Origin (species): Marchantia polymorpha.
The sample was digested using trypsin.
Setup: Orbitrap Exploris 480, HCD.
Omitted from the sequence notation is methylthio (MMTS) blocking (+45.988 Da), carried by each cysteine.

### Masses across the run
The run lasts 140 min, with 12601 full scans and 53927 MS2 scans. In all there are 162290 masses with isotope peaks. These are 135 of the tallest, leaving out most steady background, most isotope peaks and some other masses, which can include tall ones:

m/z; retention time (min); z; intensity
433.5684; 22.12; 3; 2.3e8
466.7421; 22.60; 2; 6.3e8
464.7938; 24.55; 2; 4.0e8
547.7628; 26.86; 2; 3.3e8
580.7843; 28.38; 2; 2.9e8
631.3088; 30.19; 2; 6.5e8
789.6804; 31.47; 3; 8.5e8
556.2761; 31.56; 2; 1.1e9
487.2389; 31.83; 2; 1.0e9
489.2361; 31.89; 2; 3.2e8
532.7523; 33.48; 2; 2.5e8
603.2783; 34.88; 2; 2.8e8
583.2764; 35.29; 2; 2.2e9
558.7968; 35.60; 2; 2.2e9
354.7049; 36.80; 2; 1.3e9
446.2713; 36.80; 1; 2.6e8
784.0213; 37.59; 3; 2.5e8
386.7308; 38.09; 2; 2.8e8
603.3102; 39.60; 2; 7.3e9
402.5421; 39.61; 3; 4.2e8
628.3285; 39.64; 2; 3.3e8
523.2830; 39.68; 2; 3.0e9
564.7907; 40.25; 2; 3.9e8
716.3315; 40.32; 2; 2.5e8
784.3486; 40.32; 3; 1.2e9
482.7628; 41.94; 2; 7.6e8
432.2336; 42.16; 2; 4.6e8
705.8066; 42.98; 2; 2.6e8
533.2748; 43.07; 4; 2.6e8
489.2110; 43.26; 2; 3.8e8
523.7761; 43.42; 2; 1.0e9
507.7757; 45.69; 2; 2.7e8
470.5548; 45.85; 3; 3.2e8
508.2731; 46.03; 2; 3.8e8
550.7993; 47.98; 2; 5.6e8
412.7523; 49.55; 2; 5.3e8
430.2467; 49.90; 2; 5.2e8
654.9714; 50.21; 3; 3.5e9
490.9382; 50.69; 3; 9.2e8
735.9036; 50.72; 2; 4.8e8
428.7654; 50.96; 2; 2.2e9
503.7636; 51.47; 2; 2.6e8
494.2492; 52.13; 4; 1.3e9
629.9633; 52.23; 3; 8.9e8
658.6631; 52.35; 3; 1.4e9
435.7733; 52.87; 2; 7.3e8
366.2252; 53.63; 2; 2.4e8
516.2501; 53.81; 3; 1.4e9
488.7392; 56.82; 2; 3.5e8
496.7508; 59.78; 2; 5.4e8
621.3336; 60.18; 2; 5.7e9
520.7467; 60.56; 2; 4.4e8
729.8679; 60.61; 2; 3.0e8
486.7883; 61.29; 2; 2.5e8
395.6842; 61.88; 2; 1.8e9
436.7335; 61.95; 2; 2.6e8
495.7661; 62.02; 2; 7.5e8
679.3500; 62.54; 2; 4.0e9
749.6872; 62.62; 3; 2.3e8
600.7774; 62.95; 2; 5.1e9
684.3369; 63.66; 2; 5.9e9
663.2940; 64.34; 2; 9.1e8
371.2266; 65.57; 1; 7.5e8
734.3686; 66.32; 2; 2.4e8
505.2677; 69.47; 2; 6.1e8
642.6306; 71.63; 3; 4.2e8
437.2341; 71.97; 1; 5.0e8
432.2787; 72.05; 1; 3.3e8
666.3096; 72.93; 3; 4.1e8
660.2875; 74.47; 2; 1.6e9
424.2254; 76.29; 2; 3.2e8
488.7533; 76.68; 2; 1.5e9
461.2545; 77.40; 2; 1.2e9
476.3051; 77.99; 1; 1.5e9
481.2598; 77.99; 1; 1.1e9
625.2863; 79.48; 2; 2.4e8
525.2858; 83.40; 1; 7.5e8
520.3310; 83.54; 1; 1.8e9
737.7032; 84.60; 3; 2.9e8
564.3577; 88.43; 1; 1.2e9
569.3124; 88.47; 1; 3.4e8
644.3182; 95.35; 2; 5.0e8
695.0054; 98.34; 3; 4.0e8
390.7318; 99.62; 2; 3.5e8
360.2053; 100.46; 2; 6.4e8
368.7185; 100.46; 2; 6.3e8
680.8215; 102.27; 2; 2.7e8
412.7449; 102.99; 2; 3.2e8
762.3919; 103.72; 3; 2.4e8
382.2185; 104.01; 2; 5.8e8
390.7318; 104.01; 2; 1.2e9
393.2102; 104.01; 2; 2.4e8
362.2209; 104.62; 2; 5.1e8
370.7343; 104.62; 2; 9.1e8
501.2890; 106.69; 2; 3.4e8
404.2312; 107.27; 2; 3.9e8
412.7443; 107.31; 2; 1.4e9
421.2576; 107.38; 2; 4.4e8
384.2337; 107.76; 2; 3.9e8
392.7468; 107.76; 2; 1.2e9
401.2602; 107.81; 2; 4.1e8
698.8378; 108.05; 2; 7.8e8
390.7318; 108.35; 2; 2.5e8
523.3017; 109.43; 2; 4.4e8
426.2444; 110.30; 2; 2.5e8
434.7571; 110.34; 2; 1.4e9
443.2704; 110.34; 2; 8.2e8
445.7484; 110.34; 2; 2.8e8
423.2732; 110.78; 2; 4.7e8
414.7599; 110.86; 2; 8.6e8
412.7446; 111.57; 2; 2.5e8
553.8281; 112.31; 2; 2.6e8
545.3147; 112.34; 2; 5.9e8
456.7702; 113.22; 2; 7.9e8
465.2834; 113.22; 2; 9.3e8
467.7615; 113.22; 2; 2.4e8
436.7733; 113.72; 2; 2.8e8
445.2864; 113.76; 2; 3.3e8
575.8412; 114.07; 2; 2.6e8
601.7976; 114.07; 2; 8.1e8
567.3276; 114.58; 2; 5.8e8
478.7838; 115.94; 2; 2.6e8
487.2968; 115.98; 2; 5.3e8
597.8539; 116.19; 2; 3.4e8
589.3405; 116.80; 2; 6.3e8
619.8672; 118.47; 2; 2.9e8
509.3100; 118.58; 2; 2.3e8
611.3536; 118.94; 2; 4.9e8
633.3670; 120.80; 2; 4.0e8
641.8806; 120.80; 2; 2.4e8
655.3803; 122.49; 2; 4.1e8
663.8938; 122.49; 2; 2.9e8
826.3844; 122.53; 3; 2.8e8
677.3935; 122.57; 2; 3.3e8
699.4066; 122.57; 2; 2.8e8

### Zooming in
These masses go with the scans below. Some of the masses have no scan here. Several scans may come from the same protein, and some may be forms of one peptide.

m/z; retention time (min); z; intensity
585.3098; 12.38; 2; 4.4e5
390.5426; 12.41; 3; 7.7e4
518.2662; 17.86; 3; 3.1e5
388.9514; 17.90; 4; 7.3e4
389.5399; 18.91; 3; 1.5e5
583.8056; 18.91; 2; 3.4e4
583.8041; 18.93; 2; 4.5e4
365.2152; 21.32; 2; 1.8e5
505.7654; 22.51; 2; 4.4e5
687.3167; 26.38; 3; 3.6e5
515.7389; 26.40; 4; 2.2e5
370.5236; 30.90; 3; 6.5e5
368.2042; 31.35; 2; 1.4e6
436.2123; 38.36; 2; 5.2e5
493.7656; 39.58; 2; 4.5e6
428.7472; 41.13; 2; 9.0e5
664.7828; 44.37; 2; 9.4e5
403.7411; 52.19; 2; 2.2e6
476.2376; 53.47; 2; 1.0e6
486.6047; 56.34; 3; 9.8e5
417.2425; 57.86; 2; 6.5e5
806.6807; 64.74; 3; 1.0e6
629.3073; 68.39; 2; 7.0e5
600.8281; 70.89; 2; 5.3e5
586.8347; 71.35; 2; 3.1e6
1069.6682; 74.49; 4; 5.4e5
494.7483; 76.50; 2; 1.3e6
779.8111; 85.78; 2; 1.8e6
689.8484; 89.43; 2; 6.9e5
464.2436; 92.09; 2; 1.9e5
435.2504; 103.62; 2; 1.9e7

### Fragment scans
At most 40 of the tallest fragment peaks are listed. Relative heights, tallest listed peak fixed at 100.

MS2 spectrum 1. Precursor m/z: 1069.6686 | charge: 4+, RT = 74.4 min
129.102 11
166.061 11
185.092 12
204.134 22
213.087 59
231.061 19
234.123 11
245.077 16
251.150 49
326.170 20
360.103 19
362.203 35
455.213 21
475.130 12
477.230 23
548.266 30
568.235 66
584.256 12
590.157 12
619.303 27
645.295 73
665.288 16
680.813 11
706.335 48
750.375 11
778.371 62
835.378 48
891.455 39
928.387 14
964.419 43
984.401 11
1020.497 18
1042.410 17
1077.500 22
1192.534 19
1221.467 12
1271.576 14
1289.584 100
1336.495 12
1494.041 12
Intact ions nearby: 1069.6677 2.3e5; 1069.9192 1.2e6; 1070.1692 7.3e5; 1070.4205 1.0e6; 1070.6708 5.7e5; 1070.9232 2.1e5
Shortlist:
- LHSDDPIIEDDKDDDEDDEDDDDEDAPDLEESAADGTGK | high, 99%
Protein: NAC-A/B domain-containing protein (AXG93_1406s1270, A0A176W222)
Fragment matches:
204.134 → y2
362.203 → y4
477.230 → y5
548.266 → y6
619.303 → y7
706.335 → y8
835.378 → y9
964.419 → y10
1077.500 → y11
1192.534 → y12
1289.584 → y13
645.295 → y13++
680.813 → y14++
251.150 → b2
568.235 → b5
665.288 → b6
778.371 → b7
891.455 → b8
1020.497 → b9
984.401 → b17++
1221.467 → b21++
1336.495 → b23++
1494.041 → b26++
129.102 → y1-H2O
1271.576 → y13-H2O
750.375 → a7
185.092 → internal DP-CO
213.087 → internal DP
231.061 → internal DD
245.077 → internal ED
326.170 → internal DPI
360.103 → internal EDD
455.213 → internal PDLE
475.130 → internal DDDE
584.256 → internal PDLEE

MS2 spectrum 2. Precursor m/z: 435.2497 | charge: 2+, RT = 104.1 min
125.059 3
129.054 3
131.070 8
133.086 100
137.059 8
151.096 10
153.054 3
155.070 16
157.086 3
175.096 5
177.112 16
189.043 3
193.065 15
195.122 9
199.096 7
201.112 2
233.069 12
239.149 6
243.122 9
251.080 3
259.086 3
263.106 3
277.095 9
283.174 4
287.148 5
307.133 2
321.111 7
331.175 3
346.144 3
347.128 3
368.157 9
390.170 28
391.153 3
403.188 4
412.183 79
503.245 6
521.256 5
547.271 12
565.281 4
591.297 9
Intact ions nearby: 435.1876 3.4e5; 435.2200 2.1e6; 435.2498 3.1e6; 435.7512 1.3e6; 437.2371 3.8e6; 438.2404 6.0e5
Shortlist: no peptide assigned

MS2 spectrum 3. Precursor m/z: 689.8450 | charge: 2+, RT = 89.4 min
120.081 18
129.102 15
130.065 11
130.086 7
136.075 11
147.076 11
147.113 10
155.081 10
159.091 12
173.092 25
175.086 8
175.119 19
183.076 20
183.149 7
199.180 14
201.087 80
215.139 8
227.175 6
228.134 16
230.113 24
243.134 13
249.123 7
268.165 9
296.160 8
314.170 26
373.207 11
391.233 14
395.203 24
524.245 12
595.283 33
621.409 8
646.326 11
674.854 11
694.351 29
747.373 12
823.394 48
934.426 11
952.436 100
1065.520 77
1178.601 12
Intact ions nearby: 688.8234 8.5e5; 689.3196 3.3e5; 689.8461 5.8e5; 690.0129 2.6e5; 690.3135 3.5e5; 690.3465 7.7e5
Shortlist:
- EAIIEEVAEGYR | high, 99%
Protein: Malic enzyme (AXG93_473s1040, A0A176W3M0)
Fragment matches:
175.119 → y1
395.203 → y3
524.245 → y4
595.283 → y5
694.351 → y6
823.394 → y7
952.436 → y8
1065.520 → y9
1178.601 → y10
201.087 → b2
314.170 → b3
934.426 → y8-H2O
183.076 → b2-H2O
296.160 → b3-H2O
173.092 → a2
199.180 → internal II-CO
215.139 → internal IE-CO
227.175 → internal II
243.134 → internal IE
136.075 → immonium Y

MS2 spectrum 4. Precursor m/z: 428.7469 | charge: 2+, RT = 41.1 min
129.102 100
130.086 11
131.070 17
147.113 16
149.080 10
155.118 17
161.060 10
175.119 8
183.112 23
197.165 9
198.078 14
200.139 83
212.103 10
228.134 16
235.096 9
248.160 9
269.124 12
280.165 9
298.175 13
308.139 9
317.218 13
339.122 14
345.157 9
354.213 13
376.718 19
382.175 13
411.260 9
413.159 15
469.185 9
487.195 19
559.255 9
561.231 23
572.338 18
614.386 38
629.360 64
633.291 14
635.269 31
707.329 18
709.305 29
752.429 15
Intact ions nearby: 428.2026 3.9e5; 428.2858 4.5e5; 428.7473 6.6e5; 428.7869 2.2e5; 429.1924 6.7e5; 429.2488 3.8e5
Shortlist:
- NLGPNLTK | fairly high, 95%
Protein: Uncharacterized protein (AXG93_1154s1460, A0A176WTT7)
Fragment matches:
147.113 → y1
248.160 → y2
572.338 → y5
629.360 → y6
228.134 → b2
129.102 → y1-H2O
130.086 → y1-NH3
200.139 → a2
269.124 → internal GPN

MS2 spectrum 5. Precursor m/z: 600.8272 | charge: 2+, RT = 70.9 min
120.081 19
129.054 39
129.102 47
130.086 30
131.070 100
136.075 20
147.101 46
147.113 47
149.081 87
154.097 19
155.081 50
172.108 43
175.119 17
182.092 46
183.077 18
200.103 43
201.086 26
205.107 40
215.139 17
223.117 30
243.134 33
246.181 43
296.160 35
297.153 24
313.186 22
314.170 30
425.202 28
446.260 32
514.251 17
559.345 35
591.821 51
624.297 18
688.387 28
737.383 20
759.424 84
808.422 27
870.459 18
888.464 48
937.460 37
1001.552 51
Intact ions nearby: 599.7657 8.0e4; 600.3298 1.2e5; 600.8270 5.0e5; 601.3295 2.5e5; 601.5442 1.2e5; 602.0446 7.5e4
Shortlist:
- QALEAELAEVK | high, 99%
Protein: Uncharacterized protein (AXG93_1154s1460, A0A176WTT7)
Fragment matches:
147.113 → y1
246.181 → y2
446.260 → y4
559.345 → y5
688.387 → y6
759.424 → y7
888.464 → y8
1001.552 → y9
200.103 → b2
313.186 → b3
129.102 → y1-H2O
130.086 → y1-NH3
870.459 → y8-H2O
182.092 → b2-H2O
183.077 → b2-NH3
296.160 → b3-NH3
425.202 → b4-NH3
624.297 → b6-H2O
737.383 → b7-H2O
808.422 → b8-H2O
937.460 → b9-H2O
172.108 → a2
591.821 → precursor-H2O++
201.086 → internal EA
215.139 → internal LE-CO
243.134 → internal LE
314.170 → internal ALE

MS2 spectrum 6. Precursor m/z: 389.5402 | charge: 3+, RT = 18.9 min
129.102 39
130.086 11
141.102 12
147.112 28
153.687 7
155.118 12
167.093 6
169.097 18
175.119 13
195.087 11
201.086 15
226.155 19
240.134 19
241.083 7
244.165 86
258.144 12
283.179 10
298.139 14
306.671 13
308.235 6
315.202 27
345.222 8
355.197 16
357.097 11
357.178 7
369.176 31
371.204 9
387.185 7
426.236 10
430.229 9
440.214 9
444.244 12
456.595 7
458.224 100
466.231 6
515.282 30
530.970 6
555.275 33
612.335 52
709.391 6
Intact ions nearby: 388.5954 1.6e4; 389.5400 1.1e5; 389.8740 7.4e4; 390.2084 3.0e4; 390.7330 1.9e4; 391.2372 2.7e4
Shortlist:
- KEEAPPAEAPK | high, 99%
Protein: HMA domain-containing protein (AXG93_1527s1030, A0A176W9P5)
Fragment matches:
147.112 → y1
244.165 → y2
315.202 → y3
444.244 → y4
515.282 → y5
612.335 → y6
306.671 → y6++
709.391 → y7
355.197 → y7++
258.144 → b2
387.185 → b3
458.224 → b4
555.275 → b5
129.102 → y1-H2O
130.086 → y1-NH3
226.155 → y2-H2O
426.236 → y4-H2O
240.134 → b2-H2O
369.176 → b3-H2O
440.214 → b4-H2O
430.229 → a4
141.102 → internal AP-CO
169.097 → internal AP
201.086 → internal EA
298.139 → internal EAP
466.231 → internal PPAEA

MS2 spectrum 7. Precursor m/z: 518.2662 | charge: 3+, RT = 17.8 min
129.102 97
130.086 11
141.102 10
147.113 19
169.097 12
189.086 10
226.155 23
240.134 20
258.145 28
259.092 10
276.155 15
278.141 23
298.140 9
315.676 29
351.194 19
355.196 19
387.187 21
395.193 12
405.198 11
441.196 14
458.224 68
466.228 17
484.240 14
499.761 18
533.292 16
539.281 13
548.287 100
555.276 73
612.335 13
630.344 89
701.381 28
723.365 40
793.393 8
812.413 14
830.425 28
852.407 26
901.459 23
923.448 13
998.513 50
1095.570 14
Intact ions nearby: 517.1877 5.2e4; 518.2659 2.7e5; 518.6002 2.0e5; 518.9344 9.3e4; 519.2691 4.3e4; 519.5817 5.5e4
Relative to scan 6, this peptide measures about 386.18 Da heavier. Shared peaks include that scan's b2, b3, b4, b5 and y1. Moved by the same mass: that scan's y2 to 630.344 (y5 here), y3 to 701.381 (y6 here), y4 to 830.425 (y7 here), y5 to 901.459 (y8 here), y6 to 998.513 (y9 here).
Shortlist:
- KEEAPPAEAPKEEK | high, 99%
Protein: HMA domain-containing protein (AXG93_1527s1030, A0A176W9P5)
Fragment matches:
147.113 → y1
276.155 → y2
405.198 → y3
533.292 → y4
630.344 → y5
315.676 → y5++
701.381 → y6
351.194 → y6++
830.425 → y7
901.459 → y8
998.513 → y9
499.761 → y9++
1095.570 → y10
548.287 → y10++
258.145 → b2
387.187 → b3
458.224 → b4
555.276 → b5
278.141 → b5++
723.365 → b7
852.407 → b8
923.448 → b9
129.102 → y1-H2O
130.086 → y1-NH3
612.335 → y5-H2O
812.413 → y7-H2O
539.281 → y10-H2O++
240.134 → b2-H2O
441.196 → b4-NH3
141.102 → internal AP-CO
169.097 → internal AP
226.155 → internal PK
259.092 → internal EE
298.140 → internal EAP
355.196 → internal PKE
395.193 → internal EAPP
466.228 → internal PPAEA
484.240 → internal PKEE

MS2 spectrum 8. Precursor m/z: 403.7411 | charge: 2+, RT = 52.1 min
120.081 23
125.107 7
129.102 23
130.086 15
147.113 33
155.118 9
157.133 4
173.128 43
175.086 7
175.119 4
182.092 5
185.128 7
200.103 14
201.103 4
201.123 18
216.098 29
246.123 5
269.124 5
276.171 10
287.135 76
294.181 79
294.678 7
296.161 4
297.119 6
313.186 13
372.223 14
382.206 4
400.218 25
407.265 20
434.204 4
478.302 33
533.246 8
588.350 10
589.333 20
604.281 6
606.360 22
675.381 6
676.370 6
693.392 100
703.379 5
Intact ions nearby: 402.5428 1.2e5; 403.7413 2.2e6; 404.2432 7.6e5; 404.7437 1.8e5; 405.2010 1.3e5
Shortlist:
- LSQAIFK | high, 99%
Protein: Suppressor of forked domain-containing protein (AXG93_2376s1050, A0A176VF68)
Fragment matches:
147.113 → y1
294.181 → y2
407.265 → y3
478.302 → y4
606.360 → y5
693.392 → y6
201.123 → b2
400.218 → b4
129.102 → y1-H2O
130.086 → y1-NH3
276.171 → y2-H2O
589.333 → y5-NH3
675.381 → y6-H2O
676.370 → y6-NH3
382.206 → b4-H2O
173.128 → a2
372.223 → a4
157.133 → internal AI-CO
185.128 → internal AI
200.103 → internal QA
216.098 → internal SQ
269.124 → internal SQA-H2O
287.135 → internal SQA
313.186 → internal QAI
120.081 → immonium F

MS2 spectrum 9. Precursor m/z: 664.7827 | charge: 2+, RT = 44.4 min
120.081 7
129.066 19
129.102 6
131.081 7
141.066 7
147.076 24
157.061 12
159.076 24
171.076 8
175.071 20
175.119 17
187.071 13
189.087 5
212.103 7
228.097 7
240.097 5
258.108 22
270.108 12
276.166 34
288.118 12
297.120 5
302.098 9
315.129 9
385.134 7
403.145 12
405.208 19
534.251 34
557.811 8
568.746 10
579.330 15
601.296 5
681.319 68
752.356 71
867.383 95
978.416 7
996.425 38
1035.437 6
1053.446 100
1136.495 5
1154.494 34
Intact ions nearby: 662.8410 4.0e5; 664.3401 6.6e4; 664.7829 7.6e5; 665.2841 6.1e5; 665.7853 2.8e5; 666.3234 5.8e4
Shortlist:
- SSTGEDAFEETR | high, 99%
Protein: Uncharacterized protein (AXG93_104s1000, A0A176WR11)
Fragment matches:
175.119 → y1
276.166 → y2
405.208 → y3
534.251 → y4
681.319 → y5
752.356 → y6
867.383 → y7
996.425 → y8
1053.446 → y9
1154.494 → y10
175.071 → b2
978.416 → y8-H2O
1035.437 → y9-H2O
568.746 → y10-H2O++
157.061 → b2-H2O
258.108 → b3-H2O
315.129 → b4-H2O
147.076 → a2
131.081 → internal TG-CO
141.066 → internal TG-H2O
159.076 → internal TG
171.076 → internal ST-H2O
187.071 → internal GE
189.087 → internal ST
270.108 → internal TGE-H2O
288.118 → internal TGE
302.098 → internal GED
403.145 → internal TGED
120.081 → immonium F

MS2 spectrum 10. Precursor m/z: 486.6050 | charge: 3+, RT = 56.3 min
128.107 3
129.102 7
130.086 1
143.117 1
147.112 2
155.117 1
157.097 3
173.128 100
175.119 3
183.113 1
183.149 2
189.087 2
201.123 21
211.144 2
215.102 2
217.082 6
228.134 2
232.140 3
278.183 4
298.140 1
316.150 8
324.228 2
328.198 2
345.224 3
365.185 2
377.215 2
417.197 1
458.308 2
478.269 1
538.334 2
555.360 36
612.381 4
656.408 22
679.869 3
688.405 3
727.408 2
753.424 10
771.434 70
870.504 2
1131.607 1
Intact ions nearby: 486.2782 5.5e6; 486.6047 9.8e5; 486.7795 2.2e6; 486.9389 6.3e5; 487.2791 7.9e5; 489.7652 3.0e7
Shortlist:
- VGAVGEKEPILSMK | fairly high, 90%
Protein: HMA domain-containing protein (AXG93_1527s1030, A0A176W9P5)
Fragment matches:
147.112 → y1
365.185 → y3
478.269 → y4
688.405 → y6
1131.607 → y10
679.869 → y13++
157.097 → b2
228.134 → b3
130.086 → y1-NH3
129.102 → a2

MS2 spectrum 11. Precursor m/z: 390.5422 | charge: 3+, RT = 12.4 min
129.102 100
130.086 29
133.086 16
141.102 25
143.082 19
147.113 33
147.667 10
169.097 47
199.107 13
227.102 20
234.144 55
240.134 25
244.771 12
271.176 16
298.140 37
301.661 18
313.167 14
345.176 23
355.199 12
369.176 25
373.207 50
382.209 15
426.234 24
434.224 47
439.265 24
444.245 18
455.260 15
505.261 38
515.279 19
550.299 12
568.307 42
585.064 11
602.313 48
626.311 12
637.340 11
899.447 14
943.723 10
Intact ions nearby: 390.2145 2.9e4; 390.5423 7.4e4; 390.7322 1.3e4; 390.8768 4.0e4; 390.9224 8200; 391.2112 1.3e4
Shortlist:
- AAKPAEPAAESK | high, 99%
Protein: HMA domain-containing protein (AXG93_1527s1030, A0A176W9P5)
Fragment matches:
147.113 → y1
234.144 → y2
434.224 → y4
505.261 → y5
602.313 → y6
301.661 → y6++
899.447 → y9
143.082 → b2
271.176 → b3
439.265 → b5
568.307 → b6
129.102 → y1-H2O
130.086 → y1-NH3
345.176 → y3-H2O
550.299 → b6-H2O
141.102 → internal PA-CO
169.097 → internal PA
199.107 → internal EP-CO
227.102 → internal EP
240.134 → internal PAA
298.140 → internal PAE
369.176 → internal AEPA
426.234 → internal KPAE
Probable co-eluting peptide: KAAPSAQAAPEK (3+), giving y3 373.207, y4 444.245, b5 455.260, y5 515.279

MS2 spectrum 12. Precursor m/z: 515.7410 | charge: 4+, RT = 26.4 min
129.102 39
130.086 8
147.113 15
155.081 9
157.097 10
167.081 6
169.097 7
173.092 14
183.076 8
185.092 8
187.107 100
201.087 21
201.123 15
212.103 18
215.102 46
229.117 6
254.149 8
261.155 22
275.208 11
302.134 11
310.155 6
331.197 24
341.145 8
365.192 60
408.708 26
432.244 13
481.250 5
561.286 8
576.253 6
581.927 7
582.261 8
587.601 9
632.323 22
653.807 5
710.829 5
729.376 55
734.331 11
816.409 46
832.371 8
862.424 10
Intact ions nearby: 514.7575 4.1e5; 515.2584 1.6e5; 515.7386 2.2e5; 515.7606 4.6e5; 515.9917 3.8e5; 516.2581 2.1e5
Shortlist:
- EAVPNENTDEVKDDKDNK | high, 99%
Protein: Uncharacterized protein (AXG93_1154s1460, A0A176WTT7)
Fragment matches:
147.113 → y1
261.155 → y2
310.155 → y5++
734.331 → y6
862.424 → y7
481.250 → y8++
653.807 → y11++
710.829 → y12++
832.371 → y14++
587.601 → y15+++
201.087 → b2
129.102 → y1-H2O
130.086 → y1-NH3
183.076 → b2-H2O
173.092 → a2
341.145 → internal PNE
Probable co-eluting peptide: DVSPAETPSK (2+), giving b2 215.102, b3 302.134, y3 331.197, y4 432.244, y5 561.286, y6 632.323, y7 729.376, y8 816.409

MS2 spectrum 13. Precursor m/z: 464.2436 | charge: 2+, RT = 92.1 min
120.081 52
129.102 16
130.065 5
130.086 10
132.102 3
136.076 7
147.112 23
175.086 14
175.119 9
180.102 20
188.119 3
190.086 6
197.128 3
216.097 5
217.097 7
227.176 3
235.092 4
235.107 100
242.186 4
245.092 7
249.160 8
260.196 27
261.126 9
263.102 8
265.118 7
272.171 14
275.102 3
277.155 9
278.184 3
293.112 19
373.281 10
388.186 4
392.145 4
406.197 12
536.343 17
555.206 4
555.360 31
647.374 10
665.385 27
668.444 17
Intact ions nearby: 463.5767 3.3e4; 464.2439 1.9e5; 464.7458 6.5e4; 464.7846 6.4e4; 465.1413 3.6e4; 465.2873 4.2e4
Shortlist:
- DFEYLLK | high, 99%
Protein: Suppressor of forked domain-containing protein (AXG93_2376s1050, A0A176VF68)
Fragment matches:
147.112 → y1
260.196 → y2
373.281 → y3
536.343 → y4
665.385 → y5
263.102 → b2
392.145 → b3
555.206 → b4
129.102 → y1-H2O
130.086 → y1-NH3
242.186 → y2-H2O
647.374 → y5-H2O
245.092 → b2-H2O
235.107 → a2
227.176 → internal LL
249.160 → internal YL-CO
265.118 → internal EY-CO
275.102 → internal EY-H2O
277.155 → internal YL
293.112 → internal EY
388.186 → internal EYL-H2O
406.197 → internal EYL
120.081 → immonium F
136.076 → immonium Y

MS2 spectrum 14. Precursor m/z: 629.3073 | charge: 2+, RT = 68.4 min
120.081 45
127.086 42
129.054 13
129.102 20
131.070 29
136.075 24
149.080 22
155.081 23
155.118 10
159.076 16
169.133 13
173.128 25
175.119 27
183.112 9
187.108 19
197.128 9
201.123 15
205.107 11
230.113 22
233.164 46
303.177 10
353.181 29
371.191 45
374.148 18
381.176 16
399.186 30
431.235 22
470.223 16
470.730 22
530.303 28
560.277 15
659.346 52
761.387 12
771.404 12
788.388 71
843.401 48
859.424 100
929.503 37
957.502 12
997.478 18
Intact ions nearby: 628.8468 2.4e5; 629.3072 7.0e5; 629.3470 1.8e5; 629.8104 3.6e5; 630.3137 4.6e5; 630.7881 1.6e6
Shortlist:
- [-17.0265]-QSSIAEEVQQR | high, 99%
Protein: Uncharacterized protein (AXG93_104s1000, A0A176WR11)
Fragment matches:
175.119 → y1
303.177 → y2
431.235 → y3
530.303 → y4
659.346 → y5
788.388 → y6
859.424 → y7
399.186 → b4
470.223 → b5
381.176 → b4-H2O
371.191 → a4

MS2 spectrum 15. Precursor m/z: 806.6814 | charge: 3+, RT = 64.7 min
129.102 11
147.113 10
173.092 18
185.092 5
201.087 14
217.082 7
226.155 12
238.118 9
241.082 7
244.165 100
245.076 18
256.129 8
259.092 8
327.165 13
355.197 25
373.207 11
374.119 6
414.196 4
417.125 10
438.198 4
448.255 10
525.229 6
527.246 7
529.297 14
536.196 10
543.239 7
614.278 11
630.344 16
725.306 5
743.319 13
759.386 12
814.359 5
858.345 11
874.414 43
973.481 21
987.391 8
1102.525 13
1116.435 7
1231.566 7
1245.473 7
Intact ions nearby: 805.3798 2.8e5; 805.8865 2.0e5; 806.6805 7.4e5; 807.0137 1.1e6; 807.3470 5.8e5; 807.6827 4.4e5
Shortlist:
- AEPSAASEAEDEEEVDETGVEPK | high, 99%
Protein: NAC-A/B domain-containing protein (AXG93_1406s1270, A0A176W222)
Fragment matches:
147.113 → y1
244.165 → y2
373.207 → y3
529.297 → y5
630.344 → y6
759.386 → y7
874.414 → y8
973.481 → y9
1102.525 → y10
1231.566 → y11
201.087 → b2
527.246 → b6
614.278 → b7
743.319 → b8
814.359 → b9
129.102 → y1-H2O
226.155 → y2-H2O
355.197 → y3-H2O
438.198 → b5-H2O
725.306 → b8-H2O
173.092 → a2
185.092 → internal PS
217.082 → internal SE
238.118 → internal PSA-H2O
241.082 → internal EE-H2O
245.076 → internal ED
256.129 → internal PSA
259.092 → internal EE
327.165 → internal PSAA
374.119 → internal EDE
414.196 → internal PSAAS
543.239 → internal PSAASE

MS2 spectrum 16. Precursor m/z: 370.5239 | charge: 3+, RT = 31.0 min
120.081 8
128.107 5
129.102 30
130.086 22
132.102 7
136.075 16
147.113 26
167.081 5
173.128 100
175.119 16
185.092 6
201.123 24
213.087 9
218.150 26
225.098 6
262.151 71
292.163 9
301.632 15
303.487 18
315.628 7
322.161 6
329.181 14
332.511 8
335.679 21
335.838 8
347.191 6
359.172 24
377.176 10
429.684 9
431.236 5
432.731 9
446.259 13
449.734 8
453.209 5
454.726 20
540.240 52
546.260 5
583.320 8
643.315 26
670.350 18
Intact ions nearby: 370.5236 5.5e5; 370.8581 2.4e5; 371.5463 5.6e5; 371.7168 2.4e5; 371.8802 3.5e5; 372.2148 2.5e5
Shortlist:
- NPDLSHVEAK | high, 99%
Protein: NAC-A/B domain-containing protein (AXG93_1406s1270, A0A176W222)
Fragment matches:
147.113 → y1
218.150 → y2
347.191 → y3
446.259 → y4
583.320 → y5
292.163 → y5++
670.350 → y6
335.679 → y6++
449.734 → y8++
332.511 → y9+++
129.102 → y1-H2O
130.086 → y1-NH3
201.123 → y2-NH3
329.181 → y3-H2O
453.209 → internal DLSH

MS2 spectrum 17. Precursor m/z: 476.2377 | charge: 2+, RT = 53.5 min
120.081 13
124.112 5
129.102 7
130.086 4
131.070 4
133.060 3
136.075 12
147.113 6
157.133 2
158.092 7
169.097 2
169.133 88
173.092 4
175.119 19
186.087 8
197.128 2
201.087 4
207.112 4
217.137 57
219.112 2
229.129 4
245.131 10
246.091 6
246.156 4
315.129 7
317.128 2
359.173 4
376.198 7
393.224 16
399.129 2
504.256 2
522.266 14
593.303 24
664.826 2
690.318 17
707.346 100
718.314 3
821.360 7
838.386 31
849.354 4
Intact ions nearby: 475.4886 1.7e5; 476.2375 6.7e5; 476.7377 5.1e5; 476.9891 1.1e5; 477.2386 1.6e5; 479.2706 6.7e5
Shortlist:
- LMNAEFAR | high, 99%
Protein: Ricin B lectin domain-containing protein (AXG93_4079s1000, A0A176VUP4)
Fragment matches:
175.119 → y1
246.156 → y2
393.224 → y3
522.266 → y4
593.303 → y5
707.346 → y6
838.386 → y7
245.131 → b2
359.173 → b3
158.092 → y1-NH3
229.129 → y2-NH3
376.198 → y3-NH3
504.256 → y4-H2O
690.318 → y6-NH3
821.360 → y7-NH3
217.137 → a2
173.092 → internal AE-CO
186.087 → internal NA
201.087 → internal AE
219.112 → internal FA
246.091 → internal MN
315.129 → internal NAE
317.128 → internal MNA
120.081 → immonium F

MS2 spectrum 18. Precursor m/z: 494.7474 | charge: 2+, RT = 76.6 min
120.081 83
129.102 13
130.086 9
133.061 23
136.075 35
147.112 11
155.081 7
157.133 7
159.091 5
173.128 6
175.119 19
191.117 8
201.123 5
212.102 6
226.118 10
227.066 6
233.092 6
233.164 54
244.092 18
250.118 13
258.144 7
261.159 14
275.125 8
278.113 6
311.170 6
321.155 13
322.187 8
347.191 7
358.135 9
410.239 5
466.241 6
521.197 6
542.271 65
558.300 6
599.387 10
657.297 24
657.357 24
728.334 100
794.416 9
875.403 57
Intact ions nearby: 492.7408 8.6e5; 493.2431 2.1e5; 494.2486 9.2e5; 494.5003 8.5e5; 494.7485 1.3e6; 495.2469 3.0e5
Shortlist:
- IFADGFYR | high, 99%
Protein: Ricin B lectin domain-containing protein (AXG93_4079s1000, A0A176VUP4)
Fragment matches:
175.119 → y1
542.271 → y4
657.297 → y5
728.334 → y6
875.403 → y7
261.159 → b2
321.155 → y2-NH3
233.164 → a2
120.081 → immonium F
136.075 → immonium Y
Probable co-eluting peptide: DQNYPGAIAIHHPNVAEK (4+), giving y1 147.112, b2 244.092, y3 347.191, b3 358.135, b4 521.197, y6 657.357, y7 794.416

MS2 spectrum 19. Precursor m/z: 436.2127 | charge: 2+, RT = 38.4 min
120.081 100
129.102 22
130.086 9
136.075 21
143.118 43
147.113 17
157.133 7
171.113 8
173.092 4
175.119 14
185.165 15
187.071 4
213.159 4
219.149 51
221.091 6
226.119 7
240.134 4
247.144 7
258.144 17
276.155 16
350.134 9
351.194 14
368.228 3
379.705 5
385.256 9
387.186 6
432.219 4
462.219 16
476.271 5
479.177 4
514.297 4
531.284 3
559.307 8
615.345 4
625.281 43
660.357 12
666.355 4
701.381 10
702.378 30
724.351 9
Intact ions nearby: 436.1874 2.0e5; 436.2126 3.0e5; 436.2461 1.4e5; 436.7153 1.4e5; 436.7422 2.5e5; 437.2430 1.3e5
Shortlist:
- FVYGEEK | high, 98%
Protein: Ricin B lectin domain-containing protein (AXG93_4079s1000, A0A176VUP4)
Fragment matches:
147.113 → y1
276.155 → y2
462.219 → y4
625.281 → y5
724.351 → y6
247.144 → b2
129.102 → y1-H2O
130.086 → y1-NH3
258.144 → y2-H2O
387.186 → y3-H2O
219.149 → a2
187.071 → internal GE
221.091 → internal YG
350.134 → internal YGE
479.177 → internal YGEE
120.081 → immonium F
136.075 → immonium Y

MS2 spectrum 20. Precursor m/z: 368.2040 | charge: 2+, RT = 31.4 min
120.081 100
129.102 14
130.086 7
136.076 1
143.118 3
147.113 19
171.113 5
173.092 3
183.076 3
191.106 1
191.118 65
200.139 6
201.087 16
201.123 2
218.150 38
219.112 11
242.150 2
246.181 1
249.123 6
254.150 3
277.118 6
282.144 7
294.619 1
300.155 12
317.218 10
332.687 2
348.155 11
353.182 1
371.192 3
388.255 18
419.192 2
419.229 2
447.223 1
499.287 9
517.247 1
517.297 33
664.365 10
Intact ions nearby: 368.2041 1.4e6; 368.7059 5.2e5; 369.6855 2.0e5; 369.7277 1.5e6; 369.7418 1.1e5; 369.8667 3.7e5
Shortlist:
- AFEAVAK | high, 99%
Protein: Uncharacterized protein (AXG93_1154s1460, A0A176WTT7)
Fragment matches:
147.113 → y1
218.150 → y2
317.218 → y3
388.255 → y4
517.297 → y5
664.365 → y6
332.687 → y6++
219.112 → b2
348.155 → b3
419.192 → b4
129.102 → y1-H2O
130.086 → y1-NH3
200.139 → y2-H2O
201.123 → y2-NH3
499.287 → y5-H2O
191.118 → a2
143.118 → internal AV-CO
171.113 → internal AV
173.092 → internal EA-CO
183.076 → internal EA-H2O
201.087 → internal EA
242.150 → internal AVA
249.123 → internal FE-CO
277.118 → internal FE
282.144 → internal EAV-H2O
300.155 → internal EAV
371.192 → internal EAVA
447.223 → internal FEAV
120.081 → immonium F

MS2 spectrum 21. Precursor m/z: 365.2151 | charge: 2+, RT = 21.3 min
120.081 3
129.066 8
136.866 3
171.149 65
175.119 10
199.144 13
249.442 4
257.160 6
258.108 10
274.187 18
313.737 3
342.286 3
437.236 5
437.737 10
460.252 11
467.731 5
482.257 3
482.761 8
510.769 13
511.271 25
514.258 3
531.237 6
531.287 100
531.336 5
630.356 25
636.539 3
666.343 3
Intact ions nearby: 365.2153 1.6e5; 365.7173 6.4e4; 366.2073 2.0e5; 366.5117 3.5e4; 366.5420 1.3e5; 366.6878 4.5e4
Shortlist:
- VVAGEVR | high, 98%
Protein: Uncharacterized protein (AXG93_1154s1460, A0A176WTT7)
Fragment matches:
175.119 → y1
274.187 → y2
460.252 → y4
531.287 → y5
630.356 → y6
199.144 → b2
257.160 → y2-NH3
514.258 → y5-NH3
171.149 → a2
129.066 → internal AG
258.108 → internal AGE

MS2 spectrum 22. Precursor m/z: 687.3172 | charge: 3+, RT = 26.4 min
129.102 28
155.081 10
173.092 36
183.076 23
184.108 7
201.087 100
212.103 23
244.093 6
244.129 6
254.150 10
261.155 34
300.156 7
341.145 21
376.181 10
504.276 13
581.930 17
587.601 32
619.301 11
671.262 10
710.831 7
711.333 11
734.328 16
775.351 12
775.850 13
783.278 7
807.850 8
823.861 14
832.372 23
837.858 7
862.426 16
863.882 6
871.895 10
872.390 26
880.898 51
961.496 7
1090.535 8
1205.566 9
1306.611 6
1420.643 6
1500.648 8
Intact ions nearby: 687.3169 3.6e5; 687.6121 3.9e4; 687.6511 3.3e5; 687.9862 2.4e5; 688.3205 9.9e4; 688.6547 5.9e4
Same neutral mass as scan 12, in a different charge state and at about the same time. Shared peaks include scan 12's b2, y2, y6, y7, y12++, y14++ and y15+++.
Shortlist:
- EAVPNENTDEVKDDKDNK | high, 99%
Protein: Uncharacterized protein (AXG93_1154s1460, A0A176WTT7)
Fragment matches:
261.155 → y2
376.181 → y3
504.276 → y4
619.301 → y5
734.328 → y6
862.426 → y7
961.496 → y8
1090.535 → y9
1205.566 → y10
1306.611 → y11
1420.643 → y12
710.831 → y12++
775.351 → y13++
832.372 → y14++
880.898 → y15++
587.601 → y15+++
201.087 → b2
300.156 → b3
129.102 → y1-H2O
244.129 → y2-NH3
823.861 → y14-NH3++
871.895 → y15-H2O++
872.390 → y15-NH3++
183.076 → b2-H2O
173.092 → a2
184.108 → internal PN-CO
212.103 → internal PN
244.093 → internal NE
341.145 → internal PNE
671.262 → internal PNENTD
711.333 → y12++ M+1
775.850 → y13++ M+1

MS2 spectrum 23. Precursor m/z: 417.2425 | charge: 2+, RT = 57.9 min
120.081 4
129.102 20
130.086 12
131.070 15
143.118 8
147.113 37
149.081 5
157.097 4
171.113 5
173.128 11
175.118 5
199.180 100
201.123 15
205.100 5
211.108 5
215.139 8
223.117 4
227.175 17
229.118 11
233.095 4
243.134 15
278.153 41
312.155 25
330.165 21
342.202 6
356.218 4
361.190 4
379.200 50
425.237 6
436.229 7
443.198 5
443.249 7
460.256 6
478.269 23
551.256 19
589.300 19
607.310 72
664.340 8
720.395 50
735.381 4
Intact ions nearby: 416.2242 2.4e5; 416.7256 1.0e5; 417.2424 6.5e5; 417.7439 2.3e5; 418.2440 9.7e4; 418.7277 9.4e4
Shortlist:
- LLEVTMK | high, 99%
Protein: GPI inositol-deacylase (AXG93_2587s1240, A0A176WQM6)
Fragment matches:
147.113 → y1
278.153 → y2
379.200 → y3
478.269 → y4
607.310 → y5
720.395 → y6
227.175 → b2
356.218 → b3
129.102 → y1-H2O
130.086 → y1-NH3
361.190 → y3-H2O
460.256 → y4-H2O
589.300 → y5-H2O
199.180 → a2
173.128 → internal VT-CO
201.123 → internal VT
205.100 → internal TM-CO
211.108 → internal EV-H2O
215.139 → internal LE-CO
229.118 → internal EV
233.095 → internal TM
243.134 → internal LE
312.155 → internal EVT-H2O
330.165 → internal EVT
342.202 → internal LEV
443.249 → internal LEVT

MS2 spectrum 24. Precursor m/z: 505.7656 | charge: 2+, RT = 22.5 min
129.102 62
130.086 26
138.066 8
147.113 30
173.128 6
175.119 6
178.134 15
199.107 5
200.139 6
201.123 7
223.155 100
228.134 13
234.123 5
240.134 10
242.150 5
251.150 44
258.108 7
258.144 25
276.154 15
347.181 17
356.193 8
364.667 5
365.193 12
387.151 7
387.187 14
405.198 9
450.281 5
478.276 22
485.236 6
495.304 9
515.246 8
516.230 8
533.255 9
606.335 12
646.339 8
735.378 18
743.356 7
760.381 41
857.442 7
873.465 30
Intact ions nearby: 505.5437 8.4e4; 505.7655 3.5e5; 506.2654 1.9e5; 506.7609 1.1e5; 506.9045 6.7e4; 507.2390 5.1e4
Shortlist:
- HINIQEEK | high, 99%
Protein: Uncharacterized protein (AXG93_1154s1460, A0A176WTT7)
Fragment matches:
147.113 → y1
276.154 → y2
405.198 → y3
533.255 → y4
646.339 → y5
760.381 → y6
873.465 → y7
251.150 → b2
365.193 → b3
478.276 → b4
606.335 → b5
735.378 → b6
129.102 → y1-H2O
130.086 → y1-NH3
258.144 → y2-H2O
387.187 → y3-H2O
515.246 → y4-H2O
516.230 → y4-NH3
743.356 → y6-NH3
347.181 → b3-H2O
223.155 → a2
450.281 → a4
200.139 → internal IN-CO
228.134 → internal IN
242.150 → internal IQ
258.108 → internal QE
356.193 → internal NIQ
387.151 → internal QEE
485.236 → internal NIQE

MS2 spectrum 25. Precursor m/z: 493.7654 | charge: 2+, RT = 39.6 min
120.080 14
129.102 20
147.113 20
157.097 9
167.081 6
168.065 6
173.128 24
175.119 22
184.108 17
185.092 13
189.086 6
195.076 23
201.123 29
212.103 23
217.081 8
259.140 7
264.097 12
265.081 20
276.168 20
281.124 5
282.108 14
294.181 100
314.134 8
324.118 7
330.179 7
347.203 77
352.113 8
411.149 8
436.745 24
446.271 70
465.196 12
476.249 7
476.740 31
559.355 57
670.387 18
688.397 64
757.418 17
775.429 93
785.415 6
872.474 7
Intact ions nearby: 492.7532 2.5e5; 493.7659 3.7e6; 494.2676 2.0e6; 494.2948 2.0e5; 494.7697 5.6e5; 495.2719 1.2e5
Shortlist:
- NPSELVATR | high, 99%
Protein: Protein kinase domain-containing protein (AXG93_1847s1390, A0A176VIR0)
Fragment matches:
175.119 → y1
276.168 → y2
347.203 → y3
446.271 → y4
559.355 → y5
688.397 → y6
775.429 → y7
872.474 → y8
436.745 → y8++
212.103 → b2
259.140 → y2-NH3
330.179 → y3-NH3
670.387 → y6-H2O
757.418 → y7-H2O
195.076 → b2-NH3
281.124 → b3-H2O
282.108 → b3-NH3
411.149 → b4-NH3
184.108 → a2
157.097 → internal PS-CO
167.081 → internal PS-H2O
185.092 → internal PS
189.086 → internal SE-CO
217.081 → internal SE
314.134 → internal PSE

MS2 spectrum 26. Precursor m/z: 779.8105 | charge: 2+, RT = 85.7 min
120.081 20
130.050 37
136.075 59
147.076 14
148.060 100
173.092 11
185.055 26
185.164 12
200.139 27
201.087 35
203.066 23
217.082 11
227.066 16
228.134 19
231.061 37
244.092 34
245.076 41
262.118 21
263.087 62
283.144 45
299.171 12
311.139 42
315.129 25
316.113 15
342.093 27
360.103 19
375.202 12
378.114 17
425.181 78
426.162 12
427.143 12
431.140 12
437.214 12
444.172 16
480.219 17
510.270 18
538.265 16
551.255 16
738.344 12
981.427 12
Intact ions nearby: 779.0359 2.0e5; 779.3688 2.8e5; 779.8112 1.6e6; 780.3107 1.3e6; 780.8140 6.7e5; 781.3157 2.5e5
Shortlist:
- YFNIAENEAEDDE | high, 99%
Protein: Large ribosomal subunit protein eL22 (AXG93_1520s1030, A0A176VGD8)
Fragment matches:
148.060 → y1
263.087 → y2
378.114 → y3
311.139 → b2
425.181 → b3
538.265 → b4
738.344 → b6
981.427 → b8
130.050 → y1-H2O
245.076 → y2-H2O
360.103 → y3-H2O
283.144 → a2
510.270 → a4
173.092 → internal AE-CO
200.139 → internal NI-CO
201.087 → internal AE
203.066 → internal DD-CO
228.134 → internal NI
231.061 → internal DD
244.092 → internal EN
262.118 → internal FN
299.171 → internal NIA
315.129 → internal AEN
316.113 → internal AED
375.202 → internal FNI
431.140 → internal AEDD
444.172 → internal AENE
120.081 → immonium F
136.075 → immonium Y

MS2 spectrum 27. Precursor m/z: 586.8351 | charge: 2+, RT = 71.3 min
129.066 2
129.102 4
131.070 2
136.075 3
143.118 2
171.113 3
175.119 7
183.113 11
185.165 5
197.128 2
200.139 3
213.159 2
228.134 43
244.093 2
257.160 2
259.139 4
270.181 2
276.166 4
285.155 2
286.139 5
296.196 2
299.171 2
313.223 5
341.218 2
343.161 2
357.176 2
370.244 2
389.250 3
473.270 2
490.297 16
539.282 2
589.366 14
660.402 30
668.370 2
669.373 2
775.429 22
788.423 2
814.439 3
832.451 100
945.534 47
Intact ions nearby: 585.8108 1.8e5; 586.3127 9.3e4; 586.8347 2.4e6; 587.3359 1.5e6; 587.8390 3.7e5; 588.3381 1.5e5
Shortlist:
- AGVLGDAVTITR | high, 99%
Protein: Large ribosomal subunit protein eL22 (AXG93_1520s1030, A0A176VGD8)
Fragment matches:
175.119 → y1
276.166 → y2
389.250 → y3
490.297 → y4
589.366 → y5
660.402 → y6
775.429 → y7
832.451 → y8
945.534 → y9
473.270 → y9++
129.066 → b2
228.134 → b3
341.218 → b4
259.139 → y2-NH3
814.439 → y8-H2O
200.139 → a3
313.223 → a4
143.118 → internal LG-CO
171.113 → internal LG
185.165 → internal VL-CO
213.159 → internal VL
244.093 → internal GDA
270.181 → internal GVL
286.139 → internal LGD
343.161 → internal GDAV
357.176 → internal LGDA

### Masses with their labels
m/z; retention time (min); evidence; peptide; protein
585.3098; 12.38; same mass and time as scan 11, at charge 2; AAKPAEPAAESK; HMA domain-containing protein (A0A176W9P5)
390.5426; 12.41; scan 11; AAKPAEPAAESK; HMA domain-containing protein (A0A176W9P5)
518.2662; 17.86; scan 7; KEEAPPAEAPKEEK; HMA domain-containing protein (A0A176W9P5)
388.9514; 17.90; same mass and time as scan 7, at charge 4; KEEAPPAEAPKEEK; HMA domain-containing protein (A0A176W9P5)
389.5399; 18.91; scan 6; KEEAPPAEAPK; HMA domain-containing protein (A0A176W9P5)
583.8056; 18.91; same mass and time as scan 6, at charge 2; KEEAPPAEAPK; HMA domain-containing protein (A0A176W9P5)
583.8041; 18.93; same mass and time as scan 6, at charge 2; KEEAPPAEAPK; HMA domain-containing protein (A0A176W9P5)
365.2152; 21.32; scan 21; VVAGEVR; Uncharacterized protein (A0A176WTT7)
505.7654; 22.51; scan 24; HINIQEEK; Uncharacterized protein (A0A176WTT7)
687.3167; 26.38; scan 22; EAVPNENTDEVKDDKDNK; Uncharacterized protein (A0A176WTT7)
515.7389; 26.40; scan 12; EAVPNENTDEVKDDKDNK; Uncharacterized protein (A0A176WTT7)
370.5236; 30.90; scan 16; NPDLSHVEAK; NAC-A/B domain-containing protein (A0A176W222)
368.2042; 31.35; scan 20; AFEAVAK; Uncharacterized protein (A0A176WTT7)
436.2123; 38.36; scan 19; FVYGEEK; Ricin B lectin domain-containing protein (A0A176VUP4)
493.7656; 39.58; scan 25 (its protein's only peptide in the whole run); NPSELVATR; Protein kinase domain-containing protein (A0A176VIR0) (rests on one peptide)
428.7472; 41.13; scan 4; NLGPNLTK; Uncharacterized protein (A0A176WTT7)
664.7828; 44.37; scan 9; SSTGEDAFEETR; Uncharacterized protein (A0A176WR11)
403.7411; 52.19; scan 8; LSQAIFK; Suppressor of forked domain-containing protein (A0A176VF68)
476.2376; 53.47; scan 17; LMNAEFAR; Ricin B lectin domain-containing protein (A0A176VUP4)
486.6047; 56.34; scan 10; VGAVGEKEPILSMK; HMA domain-containing protein (A0A176W9P5)
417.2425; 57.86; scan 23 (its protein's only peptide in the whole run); LLEVTMK; GPI inositol-deacylase (A0A176WQM6) (rests on one peptide)
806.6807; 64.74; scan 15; AEPSAASEAEDEEEVDETGVEPK; NAC-A/B domain-containing protein (A0A176W222)
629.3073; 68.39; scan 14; [-17.0265]-QSSIAEEVQQR; Uncharacterized protein (A0A176WR11)
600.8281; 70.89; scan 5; QALEAELAEVK; Uncharacterized protein (A0A176WTT7)
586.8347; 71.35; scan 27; AGVLGDAVTITR; Large ribosomal subunit protein eL22 (A0A176VGD8)
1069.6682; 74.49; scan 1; LHSDDPIIEDDKDDDEDDEDDDDEDAPDLEESAADGTGK; NAC-A/B domain-containing protein (A0A176W222)
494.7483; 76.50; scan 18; IFADGFYR; Ricin B lectin domain-containing protein (A0A176VUP4)
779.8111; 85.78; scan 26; YFNIAENEAEDDE; Large ribosomal subunit protein eL22 (A0A176VGD8)
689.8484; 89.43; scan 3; EAIIEEVAEGYR; Malic enzyme (A0A176W3M0)
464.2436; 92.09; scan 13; DFEYLLK; Suppressor of forked domain-containing protein (A0A176VF68)
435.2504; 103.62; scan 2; probably a PEG-type polymer or detergent, in a series 44.026 Da apart in neutral mass; -

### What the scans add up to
- Scans 1, 15 and 16: 3 peptides of NAC-A/B domain-containing protein (AXG93_1406s1270, A0A176W222). These scans cover residues 18-56 and 135-167 of its 205 residues.
- Scans 4, 5, 12, 20, 21, 22 and 24: 6 peptides of Uncharacterized protein (AXG93_1154s1460, A0A176WTT7). These scans cover residues 18-25, 371-377, 384-394, 404-411, 586-592 and 665-682 of its 706 residues.
- Scans 6, 7, 10 and 11: 4 peptides of HMA domain-containing protein (AXG93_1527s1030, A0A176W9P5). These scans cover residues 136-149, 188-199 and 265-278 of its 411 residues.
- Scans 8 and 13: 2 peptides of Suppressor of forked domain-containing protein (AXG93_2376s1050, A0A176VF68). These scans cover residues 39-45 and 263-269 of its 655 residues.
- Scans 9 and 14: 2 peptides of Uncharacterized protein (AXG93_104s1000, A0A176WR11). These scans cover residues 292-302 and 319-330 of its 362 residues.
- Scans 17, 18 and 19: 3 peptides of Ricin B lectin domain-containing protein (AXG93_4079s1000, A0A176VUP4). These scans cover residues 94-101, 183-190 and 256-262 of its 393 residues.
- Scans 26 and 27: 2 peptides of Large ribosomal subunit protein eL22 (AXG93_1520s1030, A0A176VGD8). These scans cover residues 55-66 and 117-129 of its 129 residues.